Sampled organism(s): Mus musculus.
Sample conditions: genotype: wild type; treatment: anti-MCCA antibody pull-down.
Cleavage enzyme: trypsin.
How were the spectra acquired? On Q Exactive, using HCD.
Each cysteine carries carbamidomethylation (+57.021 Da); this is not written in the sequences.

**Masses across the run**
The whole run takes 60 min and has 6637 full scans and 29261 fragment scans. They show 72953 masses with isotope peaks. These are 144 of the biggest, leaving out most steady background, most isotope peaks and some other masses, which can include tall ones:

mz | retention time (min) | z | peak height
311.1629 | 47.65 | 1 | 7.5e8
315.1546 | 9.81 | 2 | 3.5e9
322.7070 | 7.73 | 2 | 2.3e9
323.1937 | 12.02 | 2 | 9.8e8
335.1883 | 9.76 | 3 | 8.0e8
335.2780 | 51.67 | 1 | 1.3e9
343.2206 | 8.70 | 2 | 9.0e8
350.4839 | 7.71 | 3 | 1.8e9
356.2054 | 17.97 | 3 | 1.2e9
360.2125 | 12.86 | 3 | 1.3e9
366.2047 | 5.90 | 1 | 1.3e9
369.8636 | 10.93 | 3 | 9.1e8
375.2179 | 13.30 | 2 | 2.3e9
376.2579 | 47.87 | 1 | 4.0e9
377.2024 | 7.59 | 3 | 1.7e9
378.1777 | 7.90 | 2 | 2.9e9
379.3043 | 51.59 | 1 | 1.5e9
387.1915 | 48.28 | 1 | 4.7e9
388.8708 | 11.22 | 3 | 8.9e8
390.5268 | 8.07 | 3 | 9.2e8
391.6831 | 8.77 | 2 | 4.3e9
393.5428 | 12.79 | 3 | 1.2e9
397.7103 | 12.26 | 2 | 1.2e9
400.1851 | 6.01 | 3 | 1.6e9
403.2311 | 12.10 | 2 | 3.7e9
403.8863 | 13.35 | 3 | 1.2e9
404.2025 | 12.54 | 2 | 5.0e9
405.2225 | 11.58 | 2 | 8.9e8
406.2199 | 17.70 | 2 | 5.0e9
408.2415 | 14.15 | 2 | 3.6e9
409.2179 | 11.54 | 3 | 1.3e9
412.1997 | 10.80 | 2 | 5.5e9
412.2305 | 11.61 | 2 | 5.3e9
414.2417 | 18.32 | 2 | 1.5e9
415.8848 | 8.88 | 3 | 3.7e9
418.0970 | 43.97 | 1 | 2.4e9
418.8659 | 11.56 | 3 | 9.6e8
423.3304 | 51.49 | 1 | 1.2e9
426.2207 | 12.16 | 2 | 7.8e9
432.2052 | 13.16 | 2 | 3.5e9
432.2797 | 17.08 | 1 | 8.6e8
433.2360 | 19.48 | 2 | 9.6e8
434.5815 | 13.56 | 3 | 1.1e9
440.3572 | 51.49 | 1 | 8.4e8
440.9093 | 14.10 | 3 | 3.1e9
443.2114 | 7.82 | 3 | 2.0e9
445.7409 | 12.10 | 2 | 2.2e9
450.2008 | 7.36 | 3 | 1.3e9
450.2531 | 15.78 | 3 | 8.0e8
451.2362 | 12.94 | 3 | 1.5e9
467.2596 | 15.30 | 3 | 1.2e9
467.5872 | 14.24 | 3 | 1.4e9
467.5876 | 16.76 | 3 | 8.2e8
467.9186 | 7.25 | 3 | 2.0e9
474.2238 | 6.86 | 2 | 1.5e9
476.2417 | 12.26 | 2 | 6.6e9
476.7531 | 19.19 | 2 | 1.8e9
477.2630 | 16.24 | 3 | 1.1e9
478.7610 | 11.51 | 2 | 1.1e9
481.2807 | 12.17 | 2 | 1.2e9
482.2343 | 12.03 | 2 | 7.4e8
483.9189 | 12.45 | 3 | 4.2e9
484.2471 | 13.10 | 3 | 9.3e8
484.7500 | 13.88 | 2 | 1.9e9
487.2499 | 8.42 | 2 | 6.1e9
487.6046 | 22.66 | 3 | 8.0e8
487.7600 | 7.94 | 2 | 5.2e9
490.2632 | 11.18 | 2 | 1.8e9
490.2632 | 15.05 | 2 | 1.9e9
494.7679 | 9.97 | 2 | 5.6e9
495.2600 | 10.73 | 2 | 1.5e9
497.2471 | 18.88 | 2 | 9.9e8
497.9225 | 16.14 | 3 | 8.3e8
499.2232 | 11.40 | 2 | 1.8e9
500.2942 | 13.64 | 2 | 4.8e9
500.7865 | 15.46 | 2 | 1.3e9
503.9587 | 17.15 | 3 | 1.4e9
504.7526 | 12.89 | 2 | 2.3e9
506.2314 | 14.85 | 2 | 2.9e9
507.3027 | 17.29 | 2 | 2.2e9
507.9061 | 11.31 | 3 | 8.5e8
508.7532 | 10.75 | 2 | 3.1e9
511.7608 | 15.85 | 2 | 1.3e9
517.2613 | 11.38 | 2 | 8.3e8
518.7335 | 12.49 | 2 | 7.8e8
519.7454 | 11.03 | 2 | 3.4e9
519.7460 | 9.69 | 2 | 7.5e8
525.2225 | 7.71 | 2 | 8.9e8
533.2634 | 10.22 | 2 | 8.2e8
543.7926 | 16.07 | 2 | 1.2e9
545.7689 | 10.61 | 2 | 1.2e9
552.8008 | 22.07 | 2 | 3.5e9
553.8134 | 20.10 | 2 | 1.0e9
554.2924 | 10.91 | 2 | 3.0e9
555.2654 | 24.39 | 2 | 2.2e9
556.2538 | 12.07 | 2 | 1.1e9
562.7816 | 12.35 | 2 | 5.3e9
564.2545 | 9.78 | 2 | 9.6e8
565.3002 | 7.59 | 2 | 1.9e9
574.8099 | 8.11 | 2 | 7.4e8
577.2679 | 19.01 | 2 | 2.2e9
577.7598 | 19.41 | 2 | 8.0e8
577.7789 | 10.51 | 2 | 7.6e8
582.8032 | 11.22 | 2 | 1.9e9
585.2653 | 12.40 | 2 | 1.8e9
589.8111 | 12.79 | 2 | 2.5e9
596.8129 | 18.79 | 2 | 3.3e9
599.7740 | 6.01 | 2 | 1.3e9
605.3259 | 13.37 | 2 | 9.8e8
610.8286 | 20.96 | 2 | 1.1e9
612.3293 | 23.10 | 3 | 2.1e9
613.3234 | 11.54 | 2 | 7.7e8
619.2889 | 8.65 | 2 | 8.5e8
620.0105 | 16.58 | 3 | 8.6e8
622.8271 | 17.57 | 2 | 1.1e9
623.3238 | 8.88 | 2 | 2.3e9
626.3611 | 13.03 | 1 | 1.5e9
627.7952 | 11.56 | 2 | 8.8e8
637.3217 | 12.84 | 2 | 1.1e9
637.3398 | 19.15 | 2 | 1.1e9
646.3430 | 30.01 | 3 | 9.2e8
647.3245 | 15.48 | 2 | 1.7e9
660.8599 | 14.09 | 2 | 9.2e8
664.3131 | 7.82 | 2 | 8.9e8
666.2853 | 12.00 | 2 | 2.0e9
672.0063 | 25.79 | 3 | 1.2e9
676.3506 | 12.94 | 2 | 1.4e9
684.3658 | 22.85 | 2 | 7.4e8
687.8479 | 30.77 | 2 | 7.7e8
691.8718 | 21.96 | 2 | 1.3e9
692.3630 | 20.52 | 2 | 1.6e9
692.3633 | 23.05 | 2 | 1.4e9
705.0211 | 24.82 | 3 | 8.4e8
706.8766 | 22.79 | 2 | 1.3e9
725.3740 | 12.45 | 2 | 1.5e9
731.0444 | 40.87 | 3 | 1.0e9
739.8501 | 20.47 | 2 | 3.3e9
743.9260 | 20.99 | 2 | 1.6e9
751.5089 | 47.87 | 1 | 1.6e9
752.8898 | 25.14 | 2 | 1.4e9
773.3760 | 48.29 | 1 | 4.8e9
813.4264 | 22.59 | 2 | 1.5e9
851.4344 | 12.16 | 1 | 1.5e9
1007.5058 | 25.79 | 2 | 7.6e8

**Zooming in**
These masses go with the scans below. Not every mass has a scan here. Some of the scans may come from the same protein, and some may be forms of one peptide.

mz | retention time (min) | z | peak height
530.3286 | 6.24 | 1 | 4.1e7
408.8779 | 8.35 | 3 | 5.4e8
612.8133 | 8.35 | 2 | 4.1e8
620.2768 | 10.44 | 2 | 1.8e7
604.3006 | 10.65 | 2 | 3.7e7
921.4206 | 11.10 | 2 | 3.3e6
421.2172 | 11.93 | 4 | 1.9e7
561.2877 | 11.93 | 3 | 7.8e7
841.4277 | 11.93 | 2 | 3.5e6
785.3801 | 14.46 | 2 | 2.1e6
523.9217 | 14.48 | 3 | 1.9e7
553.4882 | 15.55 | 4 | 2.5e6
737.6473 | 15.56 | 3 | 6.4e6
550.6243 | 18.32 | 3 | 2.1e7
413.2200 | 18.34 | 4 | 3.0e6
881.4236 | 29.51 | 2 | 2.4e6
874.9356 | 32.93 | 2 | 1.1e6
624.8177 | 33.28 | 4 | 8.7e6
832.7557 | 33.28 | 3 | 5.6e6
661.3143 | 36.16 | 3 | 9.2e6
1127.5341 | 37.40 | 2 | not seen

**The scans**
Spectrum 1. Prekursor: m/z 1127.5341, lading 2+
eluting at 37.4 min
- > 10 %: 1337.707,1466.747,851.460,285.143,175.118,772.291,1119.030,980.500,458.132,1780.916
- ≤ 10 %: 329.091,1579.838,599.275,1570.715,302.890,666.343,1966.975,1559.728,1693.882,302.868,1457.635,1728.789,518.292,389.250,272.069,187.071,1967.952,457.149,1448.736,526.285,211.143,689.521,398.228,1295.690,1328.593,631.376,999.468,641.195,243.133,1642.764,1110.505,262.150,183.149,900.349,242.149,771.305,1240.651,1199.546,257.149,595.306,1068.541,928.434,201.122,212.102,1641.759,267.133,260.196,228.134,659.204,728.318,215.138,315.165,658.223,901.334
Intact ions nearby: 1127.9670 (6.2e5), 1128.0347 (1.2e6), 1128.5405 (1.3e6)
Suggested sequence: (ac)-LELQSALEEAEASLEHEEGK - moderate, 80%
Protein: Myosin-6 (Myh6, Q02566) (or a close relative), if the peptide is right
Explained peaks: [(599.275, "y5+"), (728.318, "y6+ +E"), (928.434, "y8+ +SL"), (999.468, "y9+ +A"), (1199.546, "y11+ +AE"), (1328.593, "y12+ +E"), (1457.635, "y13+ +E"), (1570.715, "y14+ +L"), (1641.759, "y15+ +A"), (1728.789, "y16+ +S"), (285.143, "b2+ +(ac)-LE"), (398.228, "b3+ +L"), (526.285, "b4+ +Q"), (315.165, "y3-H2O+"), (1110.505, "y10-H2O+"), (267.133, "b2-H2O+"), (595.306, "b5-H2O+"), (666.343, "b6-H2O+"), (257.149, "a2+"), (1119.030, "prec-NH3++"), (1642.764, "y15+ isotope")]

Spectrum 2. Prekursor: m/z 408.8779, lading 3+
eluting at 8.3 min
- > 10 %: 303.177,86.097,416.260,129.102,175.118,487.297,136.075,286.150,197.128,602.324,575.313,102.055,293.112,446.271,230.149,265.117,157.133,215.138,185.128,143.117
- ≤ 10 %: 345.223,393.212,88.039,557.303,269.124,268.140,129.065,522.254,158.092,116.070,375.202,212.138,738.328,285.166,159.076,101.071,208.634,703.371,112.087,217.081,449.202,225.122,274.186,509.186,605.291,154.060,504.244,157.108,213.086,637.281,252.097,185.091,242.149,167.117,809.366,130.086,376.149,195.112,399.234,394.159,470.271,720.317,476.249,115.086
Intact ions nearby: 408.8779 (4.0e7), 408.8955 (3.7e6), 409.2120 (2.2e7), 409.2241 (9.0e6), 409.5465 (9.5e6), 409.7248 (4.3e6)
Suggested sequence: TKYETDAIQR - very high, 98%
Protein: Myosin-6 (Myh6, Q02566) (or a close relative)
Explained peaks: [(175.118, "y1+ +R"), (303.177, "y2+ +Q"), (416.260, "y3+ +I"), (208.634, "y3++"), (487.297, "y4+ +A"), (602.324, "y5+ +D"), (703.371, "y6+ +T"), (230.149, "b2+ +TK"), (393.212, "b3+ +Y"), (522.254, "b4+ +E"), (738.328, "b6+ +TD"), (809.366, "b7+ +A"), (157.108, "y1-H2O+"), (158.092, "y1-NH3+"), (285.166, "y2-H2O+"), (286.150, "y2-NH3+"), (399.234, "y3-NH3+"), (470.271, "y4-NH3+"), (212.138, "b2-H2O+"), (375.202, "b3-H2O+"), (504.244, "b4-H2O+"), (605.291, "b5-H2O+"), (720.317, "b6-H2O+"), (157.133, "AI-CO internal"), (185.128, "AI internal"), (217.081, "TD internal"), (242.149, "IQ internal"), (265.117, "YE-CO internal"), (293.112, "YE internal"), (376.149, "YET-H2O internal"), (394.159, "YET internal"), (509.186, "YETD internal"), (86.097, "immonium L/I"), (88.039, "immonium D"), (101.071, "immonium Q"), (102.055, "immonium E"), (112.087, "immonium R-NH3"), (136.075, "immonium Y")]

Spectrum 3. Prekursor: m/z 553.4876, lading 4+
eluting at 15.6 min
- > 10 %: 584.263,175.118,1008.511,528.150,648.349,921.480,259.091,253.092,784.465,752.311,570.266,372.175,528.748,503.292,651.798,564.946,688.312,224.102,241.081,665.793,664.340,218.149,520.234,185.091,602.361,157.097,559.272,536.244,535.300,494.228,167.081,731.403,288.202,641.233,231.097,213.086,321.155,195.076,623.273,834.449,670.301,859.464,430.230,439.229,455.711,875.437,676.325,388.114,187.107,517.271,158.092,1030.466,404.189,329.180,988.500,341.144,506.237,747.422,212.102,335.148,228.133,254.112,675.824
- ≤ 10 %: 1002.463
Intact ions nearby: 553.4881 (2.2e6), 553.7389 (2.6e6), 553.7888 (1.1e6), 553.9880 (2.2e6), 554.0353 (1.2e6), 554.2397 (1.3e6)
Suggested sequence: HDCDLLREQYEEEM(ox)EAK - very high, 99%
Protein: Myosin-6 (Myh6, Q02566)
Explained peaks: [(218.149, "y2+ +AK"), (494.228, "y4+ +M(ox)E"), (623.273, "y5+ +E"), (752.311, "y6+ +E"), (253.092, "b2+ +HD"), (528.150, "b4+ +CD"), (641.233, "b5+ +L"), (455.711, "b7++ +LR"), (520.234, "b8++ +E"), (584.263, "b9++ +Q"), (665.793, "b10++ +Y"), (329.180, "y3-H2O+"), (430.230, "y4-CH4SO+"), (559.272, "y5-CH4SO+"), (688.312, "y6-CH4SO+")]

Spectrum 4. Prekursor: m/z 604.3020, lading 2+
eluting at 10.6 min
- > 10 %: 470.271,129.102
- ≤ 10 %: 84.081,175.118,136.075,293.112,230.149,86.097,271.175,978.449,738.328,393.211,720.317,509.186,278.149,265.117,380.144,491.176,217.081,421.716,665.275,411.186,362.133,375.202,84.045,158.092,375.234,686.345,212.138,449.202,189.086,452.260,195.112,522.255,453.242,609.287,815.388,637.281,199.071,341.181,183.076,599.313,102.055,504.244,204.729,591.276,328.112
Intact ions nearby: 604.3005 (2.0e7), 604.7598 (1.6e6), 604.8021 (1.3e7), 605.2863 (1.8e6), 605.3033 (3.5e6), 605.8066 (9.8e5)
Against scan 2, the neutral mass is about 17.02 Da lighter. The peaks in common include that scan's b2+, b3+, b4+, b6+ and y1+. Moved by the same mass: scan 2's y4+ to 470.271, y6+ to 686.345.
Suggested sequence: TKYETDAIQ(-nh3)R - moderate, 70%
Protein: Myosin-6 (Myh6, Q02566) (or a close relative), if the peptide is right
Explained peaks: [(175.118, "y1+ +R"), (470.271, "y4+ +AIQ(-nh3)"), (686.345, "y6+ +TD"), (815.388, "y7+ +E"), (978.449, "y8+ +Y"), (230.149, "b2+ +TK"), (393.211, "b3+ +Y"), (522.255, "b4+ +E"), (738.328, "b6+ +TD"), (158.092, "y1-NH3+"), (452.260, "y4-H2O+"), (453.242, "y4-NH3+"), (212.138, "b2-H2O+"), (375.202, "b3-H2O+"), (504.244, "b4-H2O+"), (720.317, "b6-H2O+"), (189.086, "TD-CO internal"), (199.071, "TD-H2O internal"), (217.081, "TD internal"), (265.117, "YE-CO internal"), (293.112, "YE internal"), (411.186, "DAIQ(-nh3) internal"), (509.186, "YETD internal"), (84.045, "immonium E-H2O"), (84.081, "immonium K-NH3"), (86.097, "immonium L/I"), (102.055, "immonium E"), (136.075, "immonium Y")]

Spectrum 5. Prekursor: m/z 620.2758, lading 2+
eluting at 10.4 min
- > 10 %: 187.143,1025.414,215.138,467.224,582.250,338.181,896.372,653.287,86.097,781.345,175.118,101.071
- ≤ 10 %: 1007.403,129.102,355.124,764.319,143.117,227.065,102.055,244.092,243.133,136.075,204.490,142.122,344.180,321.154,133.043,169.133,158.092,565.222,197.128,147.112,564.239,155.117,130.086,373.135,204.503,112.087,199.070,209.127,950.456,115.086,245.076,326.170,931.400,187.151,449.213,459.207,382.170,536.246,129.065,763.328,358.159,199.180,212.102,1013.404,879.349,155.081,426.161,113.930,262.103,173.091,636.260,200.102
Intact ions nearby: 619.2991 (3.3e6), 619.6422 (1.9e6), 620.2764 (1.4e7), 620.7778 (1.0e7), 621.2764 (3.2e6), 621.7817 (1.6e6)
Suggested sequence: TLEDQAN(deam)EYR - very high, 99%
Protein: Myosin-6 (Myh6, Q02566)
Explained peaks: [(175.118, "y1+ +R"), (338.181, "y2+ +Y"), (467.224, "y3+ +E"), (582.250, "y4+ +N(deam)"), (653.287, "y5+ +A"), (781.345, "y6+ +Q"), (896.372, "y7+ +D"), (1025.414, "y8+ +E"), (215.138, "b2+ +TL"), (344.180, "b3+ +E"), (459.207, "b4+ +D"), (158.092, "y1-NH3+"), (321.154, "y2-NH3+"), (449.213, "y3-H2O+"), (564.239, "y4-H2O+"), (565.222, "y4-NH3+"), (636.260, "y5-NH3+"), (763.328, "y6-H2O+"), (764.319, "y6-NH3+"), (382.170, "y6-H2O++"), (879.349, "y7-NH3+"), (1007.403, "y8-H2O+"), (197.128, "b2-H2O+"), (326.170, "b3-H2O+"), (187.143, "a2+"), (200.102, "QA internal"), (227.065, "ED-H2O internal"), (243.133, "LE internal"), (244.092, "DQ internal"), (245.076, "ED internal"), (355.124, "EDQ-H2O internal"), (358.159, "LED internal"), (373.135, "EDQ internal"), (86.097, "immonium L/I"), (101.071, "immonium Q"), (102.055, "immonium E"), (112.087, "immonium R-NH3"), (136.075, "immonium Y")]

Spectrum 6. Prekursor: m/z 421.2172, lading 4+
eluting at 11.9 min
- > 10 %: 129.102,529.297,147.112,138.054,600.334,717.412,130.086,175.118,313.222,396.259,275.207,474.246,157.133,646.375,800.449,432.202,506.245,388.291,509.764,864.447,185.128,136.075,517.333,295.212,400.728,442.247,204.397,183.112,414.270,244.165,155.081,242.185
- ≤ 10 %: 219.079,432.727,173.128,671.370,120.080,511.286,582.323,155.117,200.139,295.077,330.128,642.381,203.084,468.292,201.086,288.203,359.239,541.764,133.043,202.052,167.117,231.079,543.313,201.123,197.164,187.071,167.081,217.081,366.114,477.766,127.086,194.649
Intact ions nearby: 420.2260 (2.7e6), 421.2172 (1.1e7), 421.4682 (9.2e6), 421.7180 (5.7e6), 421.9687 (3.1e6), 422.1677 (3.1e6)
Suggested sequence: KAITDAAM(ox)M(ox)AEELKK - very high, 99%
Protein: Myosin-6 (Myh6, Q02566) (or a close relative)
Explained peaks: [(147.112, "y1+ +K"), (275.207, "y2+ +K"), (388.291, "y3+ +L"), (194.649, "y3++"), (517.333, "y4+ +E"), (646.375, "y5+ +E"), (717.412, "y6+ +A"), (864.447, "y7+ +M(ox)"), (432.727, "y7++"), (506.245, "y8++ +M(ox)"), (541.764, "y9++ +A"), (200.139, "b2+ +KA"), (313.222, "b3+ +I"), (414.270, "b4+ +T"), (529.297, "b5+ +D"), (600.334, "b6+ +A"), (671.370, "b7+ +A"), (129.102, "y1-H2O+"), (130.086, "y1-NH3+"), (800.449, "y7-CH4SO+"), (400.728, "y7-CH4SO++"), (474.246, "y8-CH4SO++"), (509.764, "y9-CH4SO++"), (183.112, "b2-NH3+"), (295.212, "b3-H2O+"), (396.259, "b4-H2O+"), (511.286, "b5-H2O+"), (582.323, "b6-H2O+"), (157.133, "AI-CO internal"), (185.128, "AI internal"), (187.071, "DA internal"), (201.086, "AE internal"), (217.081, "TD internal"), (219.079, "AM(ox) internal"), (242.185, "LK internal"), (295.077, "M(ox)M(ox) internal"), (330.128, "AEE internal"), (366.114, "AM(ox)M(ox) internal")]

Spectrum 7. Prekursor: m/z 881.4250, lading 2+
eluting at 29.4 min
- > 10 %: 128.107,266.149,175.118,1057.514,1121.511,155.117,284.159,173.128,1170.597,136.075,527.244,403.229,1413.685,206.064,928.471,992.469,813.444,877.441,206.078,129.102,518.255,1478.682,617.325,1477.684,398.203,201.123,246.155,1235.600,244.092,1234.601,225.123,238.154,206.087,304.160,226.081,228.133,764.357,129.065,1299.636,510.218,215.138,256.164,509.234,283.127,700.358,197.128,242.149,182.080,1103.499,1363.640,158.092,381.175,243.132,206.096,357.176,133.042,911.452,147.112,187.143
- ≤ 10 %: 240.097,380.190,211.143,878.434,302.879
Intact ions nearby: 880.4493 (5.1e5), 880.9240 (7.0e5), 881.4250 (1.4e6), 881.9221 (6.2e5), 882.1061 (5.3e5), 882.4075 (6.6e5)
Suggested sequence: (carb)-LQNEIEDLM(ox)VDVER - moderate, 80%
Protein: Myosin-6 (Myh6, Q02566) (or a close relative), if the peptide is right
Explained peaks: [(175.118, "y1+ +R"), (304.160, "y2+ +E"), (403.229, "y3+ +V"), (518.255, "y4+ +D"), (617.325, "y5+ +V"), (764.357, "y6+ +M(ox)"), (877.441, "y7+ +L"), (992.469, "y8+ +D"), (1121.511, "y9+ +E"), (1234.601, "y10+ +I"), (1363.640, "y11+ +E"), (1477.684, "y12+ +N"), (158.092, "y1-NH3+"), (700.358, "y6-CH4SO+"), (813.444, "y7-CH4SO+"), (928.471, "y8-CH4SO+"), (1057.514, "y9-CH4SO+"), (1103.499, "y9-H2O+"), (1170.597, "y10-CH4SO+"), (1299.636, "y11-CH4SO+"), (1413.685, "y12-CH4SO+"), (129.102, "a1+"), (357.176, "NEI internal"), (1235.600, "y10+ isotope"), (1478.682, "y12+ isotope")]

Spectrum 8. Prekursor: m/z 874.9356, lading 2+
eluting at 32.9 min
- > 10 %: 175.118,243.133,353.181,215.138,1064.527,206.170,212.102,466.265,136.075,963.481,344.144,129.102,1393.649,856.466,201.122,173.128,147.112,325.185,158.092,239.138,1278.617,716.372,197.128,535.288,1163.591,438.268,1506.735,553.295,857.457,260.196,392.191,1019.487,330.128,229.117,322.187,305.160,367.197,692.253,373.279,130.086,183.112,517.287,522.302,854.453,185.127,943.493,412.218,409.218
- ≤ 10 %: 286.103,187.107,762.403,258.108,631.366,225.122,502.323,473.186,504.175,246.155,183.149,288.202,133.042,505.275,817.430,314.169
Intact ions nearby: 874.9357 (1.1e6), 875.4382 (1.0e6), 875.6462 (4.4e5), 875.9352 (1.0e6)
Suggested sequence: LELDDVTSNMEQ(deam)IIK - very high, 99%
Protein: Myosin-6 (Myh6, Q02566) (or a close relative)
Explained peaks: [(147.112, "y1+ +K"), (260.196, "y2+ +I"), (373.279, "y3+ +I"), (502.323, "y4+ +Q(deam)"), (631.366, "y5+ +E"), (762.403, "y6+ +M"), (963.481, "y8+ +SN"), (1064.527, "y9+ +T"), (1163.591, "y10+ +V"), (1278.617, "y11+ +D"), (1393.649, "y12+ +D"), (1506.735, "y13+ +L"), (243.133, "b2+ +LE"), (129.102, "y1-H2O+"), (130.086, "y1-NH3+"), (225.122, "b2-H2O+"), (215.138, "a2+"), (330.128, "DDV internal"), (344.144, "LDD internal"), (473.186, "ELDD internal"), (504.175, "NMEQ(deam) internal")]

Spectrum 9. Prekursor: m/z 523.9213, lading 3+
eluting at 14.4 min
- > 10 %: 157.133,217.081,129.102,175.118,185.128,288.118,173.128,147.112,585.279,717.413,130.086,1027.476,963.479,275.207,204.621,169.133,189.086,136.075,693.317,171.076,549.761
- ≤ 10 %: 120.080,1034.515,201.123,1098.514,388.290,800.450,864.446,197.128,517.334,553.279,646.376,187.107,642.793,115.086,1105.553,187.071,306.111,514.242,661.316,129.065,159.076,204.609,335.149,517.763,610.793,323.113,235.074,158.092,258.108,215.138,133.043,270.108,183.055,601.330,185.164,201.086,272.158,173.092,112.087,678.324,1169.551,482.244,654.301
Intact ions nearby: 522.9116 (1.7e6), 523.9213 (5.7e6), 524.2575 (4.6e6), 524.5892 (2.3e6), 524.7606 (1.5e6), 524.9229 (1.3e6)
Relative to scan 6, this peptide measures about 112.10 Da lighter. The peaks in common include that scan's y1+, y2+, y3+, y4+, y5+, y6+ and y7+.
Suggested sequence: AITDAAM(diox)M(ox)AEELKK - high, 90%
Protein: Myosin-6 (Myh6, Q02566) (or a close relative)
Explained peaks: [(147.112, "y1+ +K"), (275.207, "y2+ +K"), (388.290, "y3+ +L"), (517.334, "y4+ +E"), (646.376, "y5+ +E"), (717.413, "y6+ +A"), (864.446, "y7+ +M(ox)"), (1027.476, "y8+ +M(diox)"), (514.242, "y8++"), (1098.514, "y9+ +A"), (549.761, "y9++"), (1169.551, "y10+ +A"), (585.279, "y10++"), (642.793, "y11++ +D"), (693.317, "y12++ +T"), (185.128, "b2+ +AI"), (129.102, "y1-H2O+"), (130.086, "y1-NH3+"), (800.450, "y7-CH4SO+"), (963.479, "y8-CH4SO+"), (482.244, "y8-CH4SO++"), (1034.515, "y9-CH4SO+"), (517.763, "y9-CH4SO++"), (1105.553, "y10-CH4SO+"), (553.279, "y10-CH4SO++"), (610.793, "y11-CH4SO++"), (661.316, "y12-CH4SO++"), (157.133, "a2+"), (159.076, "DA-CO internal"), (173.092, "AE-CO internal"), (187.071, "DA internal"), (189.086, "TD-CO internal"), (197.128, "IT-H2O internal"), (201.086, "AE internal"), (215.138, "IT internal"), (217.081, "TD internal"), (235.074, "AM(diox) internal"), (258.108, "DAA internal"), (270.108, "TDA-H2O internal"), (288.118, "TDA internal"), (306.111, "AAM(diox) internal")]

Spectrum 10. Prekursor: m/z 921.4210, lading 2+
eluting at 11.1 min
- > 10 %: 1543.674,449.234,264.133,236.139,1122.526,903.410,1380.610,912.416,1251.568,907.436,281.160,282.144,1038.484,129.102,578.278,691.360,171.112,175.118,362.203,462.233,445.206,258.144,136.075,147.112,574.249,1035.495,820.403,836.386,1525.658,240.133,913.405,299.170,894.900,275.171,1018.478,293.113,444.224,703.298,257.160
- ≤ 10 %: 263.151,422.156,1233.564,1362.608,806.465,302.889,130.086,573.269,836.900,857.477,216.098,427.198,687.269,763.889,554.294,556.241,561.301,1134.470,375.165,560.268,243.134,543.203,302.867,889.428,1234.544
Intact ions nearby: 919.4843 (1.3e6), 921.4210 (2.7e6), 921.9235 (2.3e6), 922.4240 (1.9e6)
Suggested sequence: QK(ac)YEESQSELESSQK - moderate, 70%; alternatively (ac)-QKYEESQSELESSQK - very low, 15%
Same sequence; the site is what is uncertain.
Protein: Myosin-6 (Myh6, Q02566) (or a close relative)
Explained peaks, assuming the first: [(147.112, "y1+ +K"), (275.171, "y2+ +Q"), (362.203, "y3+ +S"), (449.234, "y4+ +S"), (578.278, "y5+ +E"), (691.360, "y6+ +L"), (820.403, "y7+ +E"), (907.436, "y8+ +S"), (1035.495, "y9+ +Q"), (1122.526, "y10+ +S"), (1251.568, "y11+ +E"), (1380.610, "y12+ +E"), (1543.674, "y13+ +Y"), (299.170, "b2+ +QK(ac)"), (462.233, "b3+ +Y"), (129.102, "y1-H2O+"), (130.086, "y1-NH3+"), (257.160, "y2-H2O+"), (258.144, "y2-NH3+"), (560.268, "y5-H2O+"), (889.428, "y8-H2O+"), (1233.564, "y11-H2O+"), (1234.544, "y11-NH3+"), (1362.608, "y12-H2O+"), (1525.658, "y13-H2O+"), (281.160, "b2-H2O+"), (282.144, "b2-NH3+"), (444.224, "b3-H2O+"), (445.206, "b3-NH3+"), (573.269, "b4-H2O+"), (574.249, "b4-NH3+"), (703.298, "b5-NH3+"), (912.416, "prec-H2O++"), (216.098, "SQ internal"), (243.134, "EL internal"), (293.113, "YE internal"), (422.156, "YEE internal"), (136.075, "immonium Y")]

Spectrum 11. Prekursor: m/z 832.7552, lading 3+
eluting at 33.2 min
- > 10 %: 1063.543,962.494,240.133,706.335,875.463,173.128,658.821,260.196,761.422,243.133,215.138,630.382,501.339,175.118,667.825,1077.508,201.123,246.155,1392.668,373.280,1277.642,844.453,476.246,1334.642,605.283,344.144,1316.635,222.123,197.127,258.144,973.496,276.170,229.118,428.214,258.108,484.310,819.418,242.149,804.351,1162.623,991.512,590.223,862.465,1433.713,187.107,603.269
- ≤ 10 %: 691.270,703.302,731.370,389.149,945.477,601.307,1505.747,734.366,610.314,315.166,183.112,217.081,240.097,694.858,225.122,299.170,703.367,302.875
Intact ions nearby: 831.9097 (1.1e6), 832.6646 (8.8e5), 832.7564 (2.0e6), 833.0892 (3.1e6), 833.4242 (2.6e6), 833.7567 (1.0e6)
Suggested sequence: EKSEFKLELDDVTSNMEQIIK - very high, 99%
Protein: Myosin-6 (Myh6, Q02566) (or a close relative)
Explained peaks: [(260.196, "y2+ +IK"), (373.280, "y3+ +I"), (501.339, "y4+ +Q"), (630.382, "y5+ +E"), (761.422, "y6+ +M"), (875.463, "y7+ +N"), (962.494, "y8+ +S"), (1063.543, "y9+ +T"), (1277.642, "y11+ +DV"), (1392.668, "y12+ +D"), (1505.747, "y13+ +L"), (258.144, "b2+ +EK"), (862.465, "b7+"), (991.512, "b8+ +E"), (610.314, "b10++ +LD"), (1334.642, "b11+ +D"), (667.825, "b11++"), (1433.713, "b12+ +V"), (484.310, "y4-NH3+"), (945.477, "y8-NH3+"), (240.133, "b2-H2O+"), (731.370, "b6-H2O+"), (844.453, "b7-H2O+"), (973.496, "b8-H2O+"), (601.307, "b10-H2O++"), (1316.635, "b11-H2O+"), (658.821, "b11-H2O++"), (173.128, "VT-CO internal"), (183.112, "VT-H2O internal"), (201.123, "VT internal"), (215.138, "LE-CO internal"), (217.081, "SE internal"), (225.122, "LE-H2O internal"), (229.118, "LD internal"), (240.097, "EQ-H2O internal"), (242.149, "QI internal"), (243.133, "LE internal"), (258.108, "EQ internal"), (276.170, "FK internal"), (344.144, "LDD internal"), (389.149, "MEQ internal")]

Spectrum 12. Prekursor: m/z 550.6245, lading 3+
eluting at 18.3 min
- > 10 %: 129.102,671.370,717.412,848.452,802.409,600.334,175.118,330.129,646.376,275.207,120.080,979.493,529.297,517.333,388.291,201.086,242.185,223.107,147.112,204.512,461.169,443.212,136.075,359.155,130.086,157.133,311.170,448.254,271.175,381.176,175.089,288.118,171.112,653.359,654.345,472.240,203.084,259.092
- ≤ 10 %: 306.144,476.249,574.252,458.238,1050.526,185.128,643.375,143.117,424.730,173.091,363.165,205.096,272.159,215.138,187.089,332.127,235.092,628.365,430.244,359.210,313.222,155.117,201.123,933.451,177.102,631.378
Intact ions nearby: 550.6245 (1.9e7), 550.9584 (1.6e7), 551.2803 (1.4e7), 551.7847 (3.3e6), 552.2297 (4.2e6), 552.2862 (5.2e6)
Against scan 6, this peptide measures about 31.99 Da lighter. The peaks in common include that scan's b6+, b7+, y1+, y2+, y3+, y4+, y5+ and y6+.
Suggested sequence: KAITDAAMMAEELKK - very high, 99%
Protein: Myosin-6 (Myh6, Q02566) (or a close relative)
Explained peaks: [(147.112, "y1+ +K"), (275.207, "y2+ +K"), (388.291, "y3+ +L"), (517.333, "y4+ +E"), (646.376, "y5+ +E"), (717.412, "y6+ +A"), (359.210, "y6++"), (848.452, "y7+ +M"), (424.730, "y7++"), (979.493, "y8+ +M"), (1050.526, "y9+ +A"), (313.222, "b3+ +KAI"), (529.297, "b5+ +TD"), (600.334, "b6+ +A"), (671.370, "b7+ +A"), (802.409, "b8+ +M"), (933.451, "b9+ +M"), (129.102, "y1-H2O+"), (130.086, "y1-NH3+"), (628.365, "y5-H2O+"), (653.359, "b7-H2O+"), (654.345, "b7-NH3+"), (643.375, "a7+"), (157.133, "AI-CO internal"), (173.091, "AE-CO internal"), (175.089, "AM-CO internal"), (185.128, "AI internal"), (201.086, "AE internal"), (203.084, "AM internal"), (215.138, "IT internal"), (242.185, "LK internal"), (259.092, "EE internal"), (288.118, "TDA internal"), (330.129, "AEE internal"), (332.127, "MAE internal"), (359.155, "TDAA internal"), (443.212, "AEEL internal"), (461.169, "MAEE internal")]

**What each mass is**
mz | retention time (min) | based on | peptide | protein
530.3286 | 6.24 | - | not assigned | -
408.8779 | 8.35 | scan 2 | TKYETDAIQR | Myh6 (or a close relative)
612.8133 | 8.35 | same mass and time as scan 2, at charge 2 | TKYETDAIQR | Myh6 (or a close relative)
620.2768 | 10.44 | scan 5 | TLEDQAN(deam)EYR | Myh6
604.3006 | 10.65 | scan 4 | TKYETDAIQ(-nh3)R (uncertain) | Myh6 (or a close relative), if the peptide is right
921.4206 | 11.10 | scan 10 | QK(ac)YEESQSELESSQK (site uncertain) | Myh6 (or a close relative)
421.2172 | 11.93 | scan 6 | KAITDAAM(ox)M(ox)AEELKK | Myh6 (or a close relative)
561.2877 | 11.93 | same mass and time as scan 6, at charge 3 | KAITDAAM(ox)M(ox)AEELKK | Myh6 (or a close relative)
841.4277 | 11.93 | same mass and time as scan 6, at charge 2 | KAITDAAM(ox)M(ox)AEELKK | Myh6 (or a close relative)
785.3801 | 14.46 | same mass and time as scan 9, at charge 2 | AITDAAM(diox)M(ox)AEELKK | Myh6 (or a close relative)
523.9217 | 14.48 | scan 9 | AITDAAM(diox)M(ox)AEELKK | Myh6 (or a close relative)
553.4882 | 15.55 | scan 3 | HDCDLLREQYEEEM(ox)EAK | Myh6
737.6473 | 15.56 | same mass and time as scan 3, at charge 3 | HDCDLLREQYEEEM(ox)EAK | Myh6
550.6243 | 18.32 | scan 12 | KAITDAAMMAEELKK | Myh6 (or a close relative)
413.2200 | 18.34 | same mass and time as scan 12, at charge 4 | KAITDAAMMAEELKK | Myh6 (or a close relative)
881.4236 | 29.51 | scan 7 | (carb)-LQNEIEDLM(ox)VDVER (uncertain) | Myh6 (or a close relative), if the peptide is right
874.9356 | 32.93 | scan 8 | LELDDVTSNMEQ(deam)IIK | Myh6 (or a close relative)
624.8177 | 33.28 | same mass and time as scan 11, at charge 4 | EKSEFKLELDDVTSNMEQIIK | Myh6 (or a close relative)
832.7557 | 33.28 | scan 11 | EKSEFKLELDDVTSNMEQIIK | Myh6 (or a close relative)
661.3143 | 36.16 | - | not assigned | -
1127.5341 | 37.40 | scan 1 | (ac)-LELQSALEEAEASLEHEEGK (uncertain) | Myh6 (or a close relative), if the peptide is right

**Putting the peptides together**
- Scans 2, 3, 5, 6, 8, 9, 10, 11 and 12: 8 peptides of Myosin-6 (Myh6, Q02566). These scans cover residues 1222-1242, 1253-1262, 1340-1356, 1375-1384, 1460-1474 and 1759-1773 of its 1938 residues. 6 of the peptides could also come from a close relative. Scans 1, 4 and 7 may belong here too.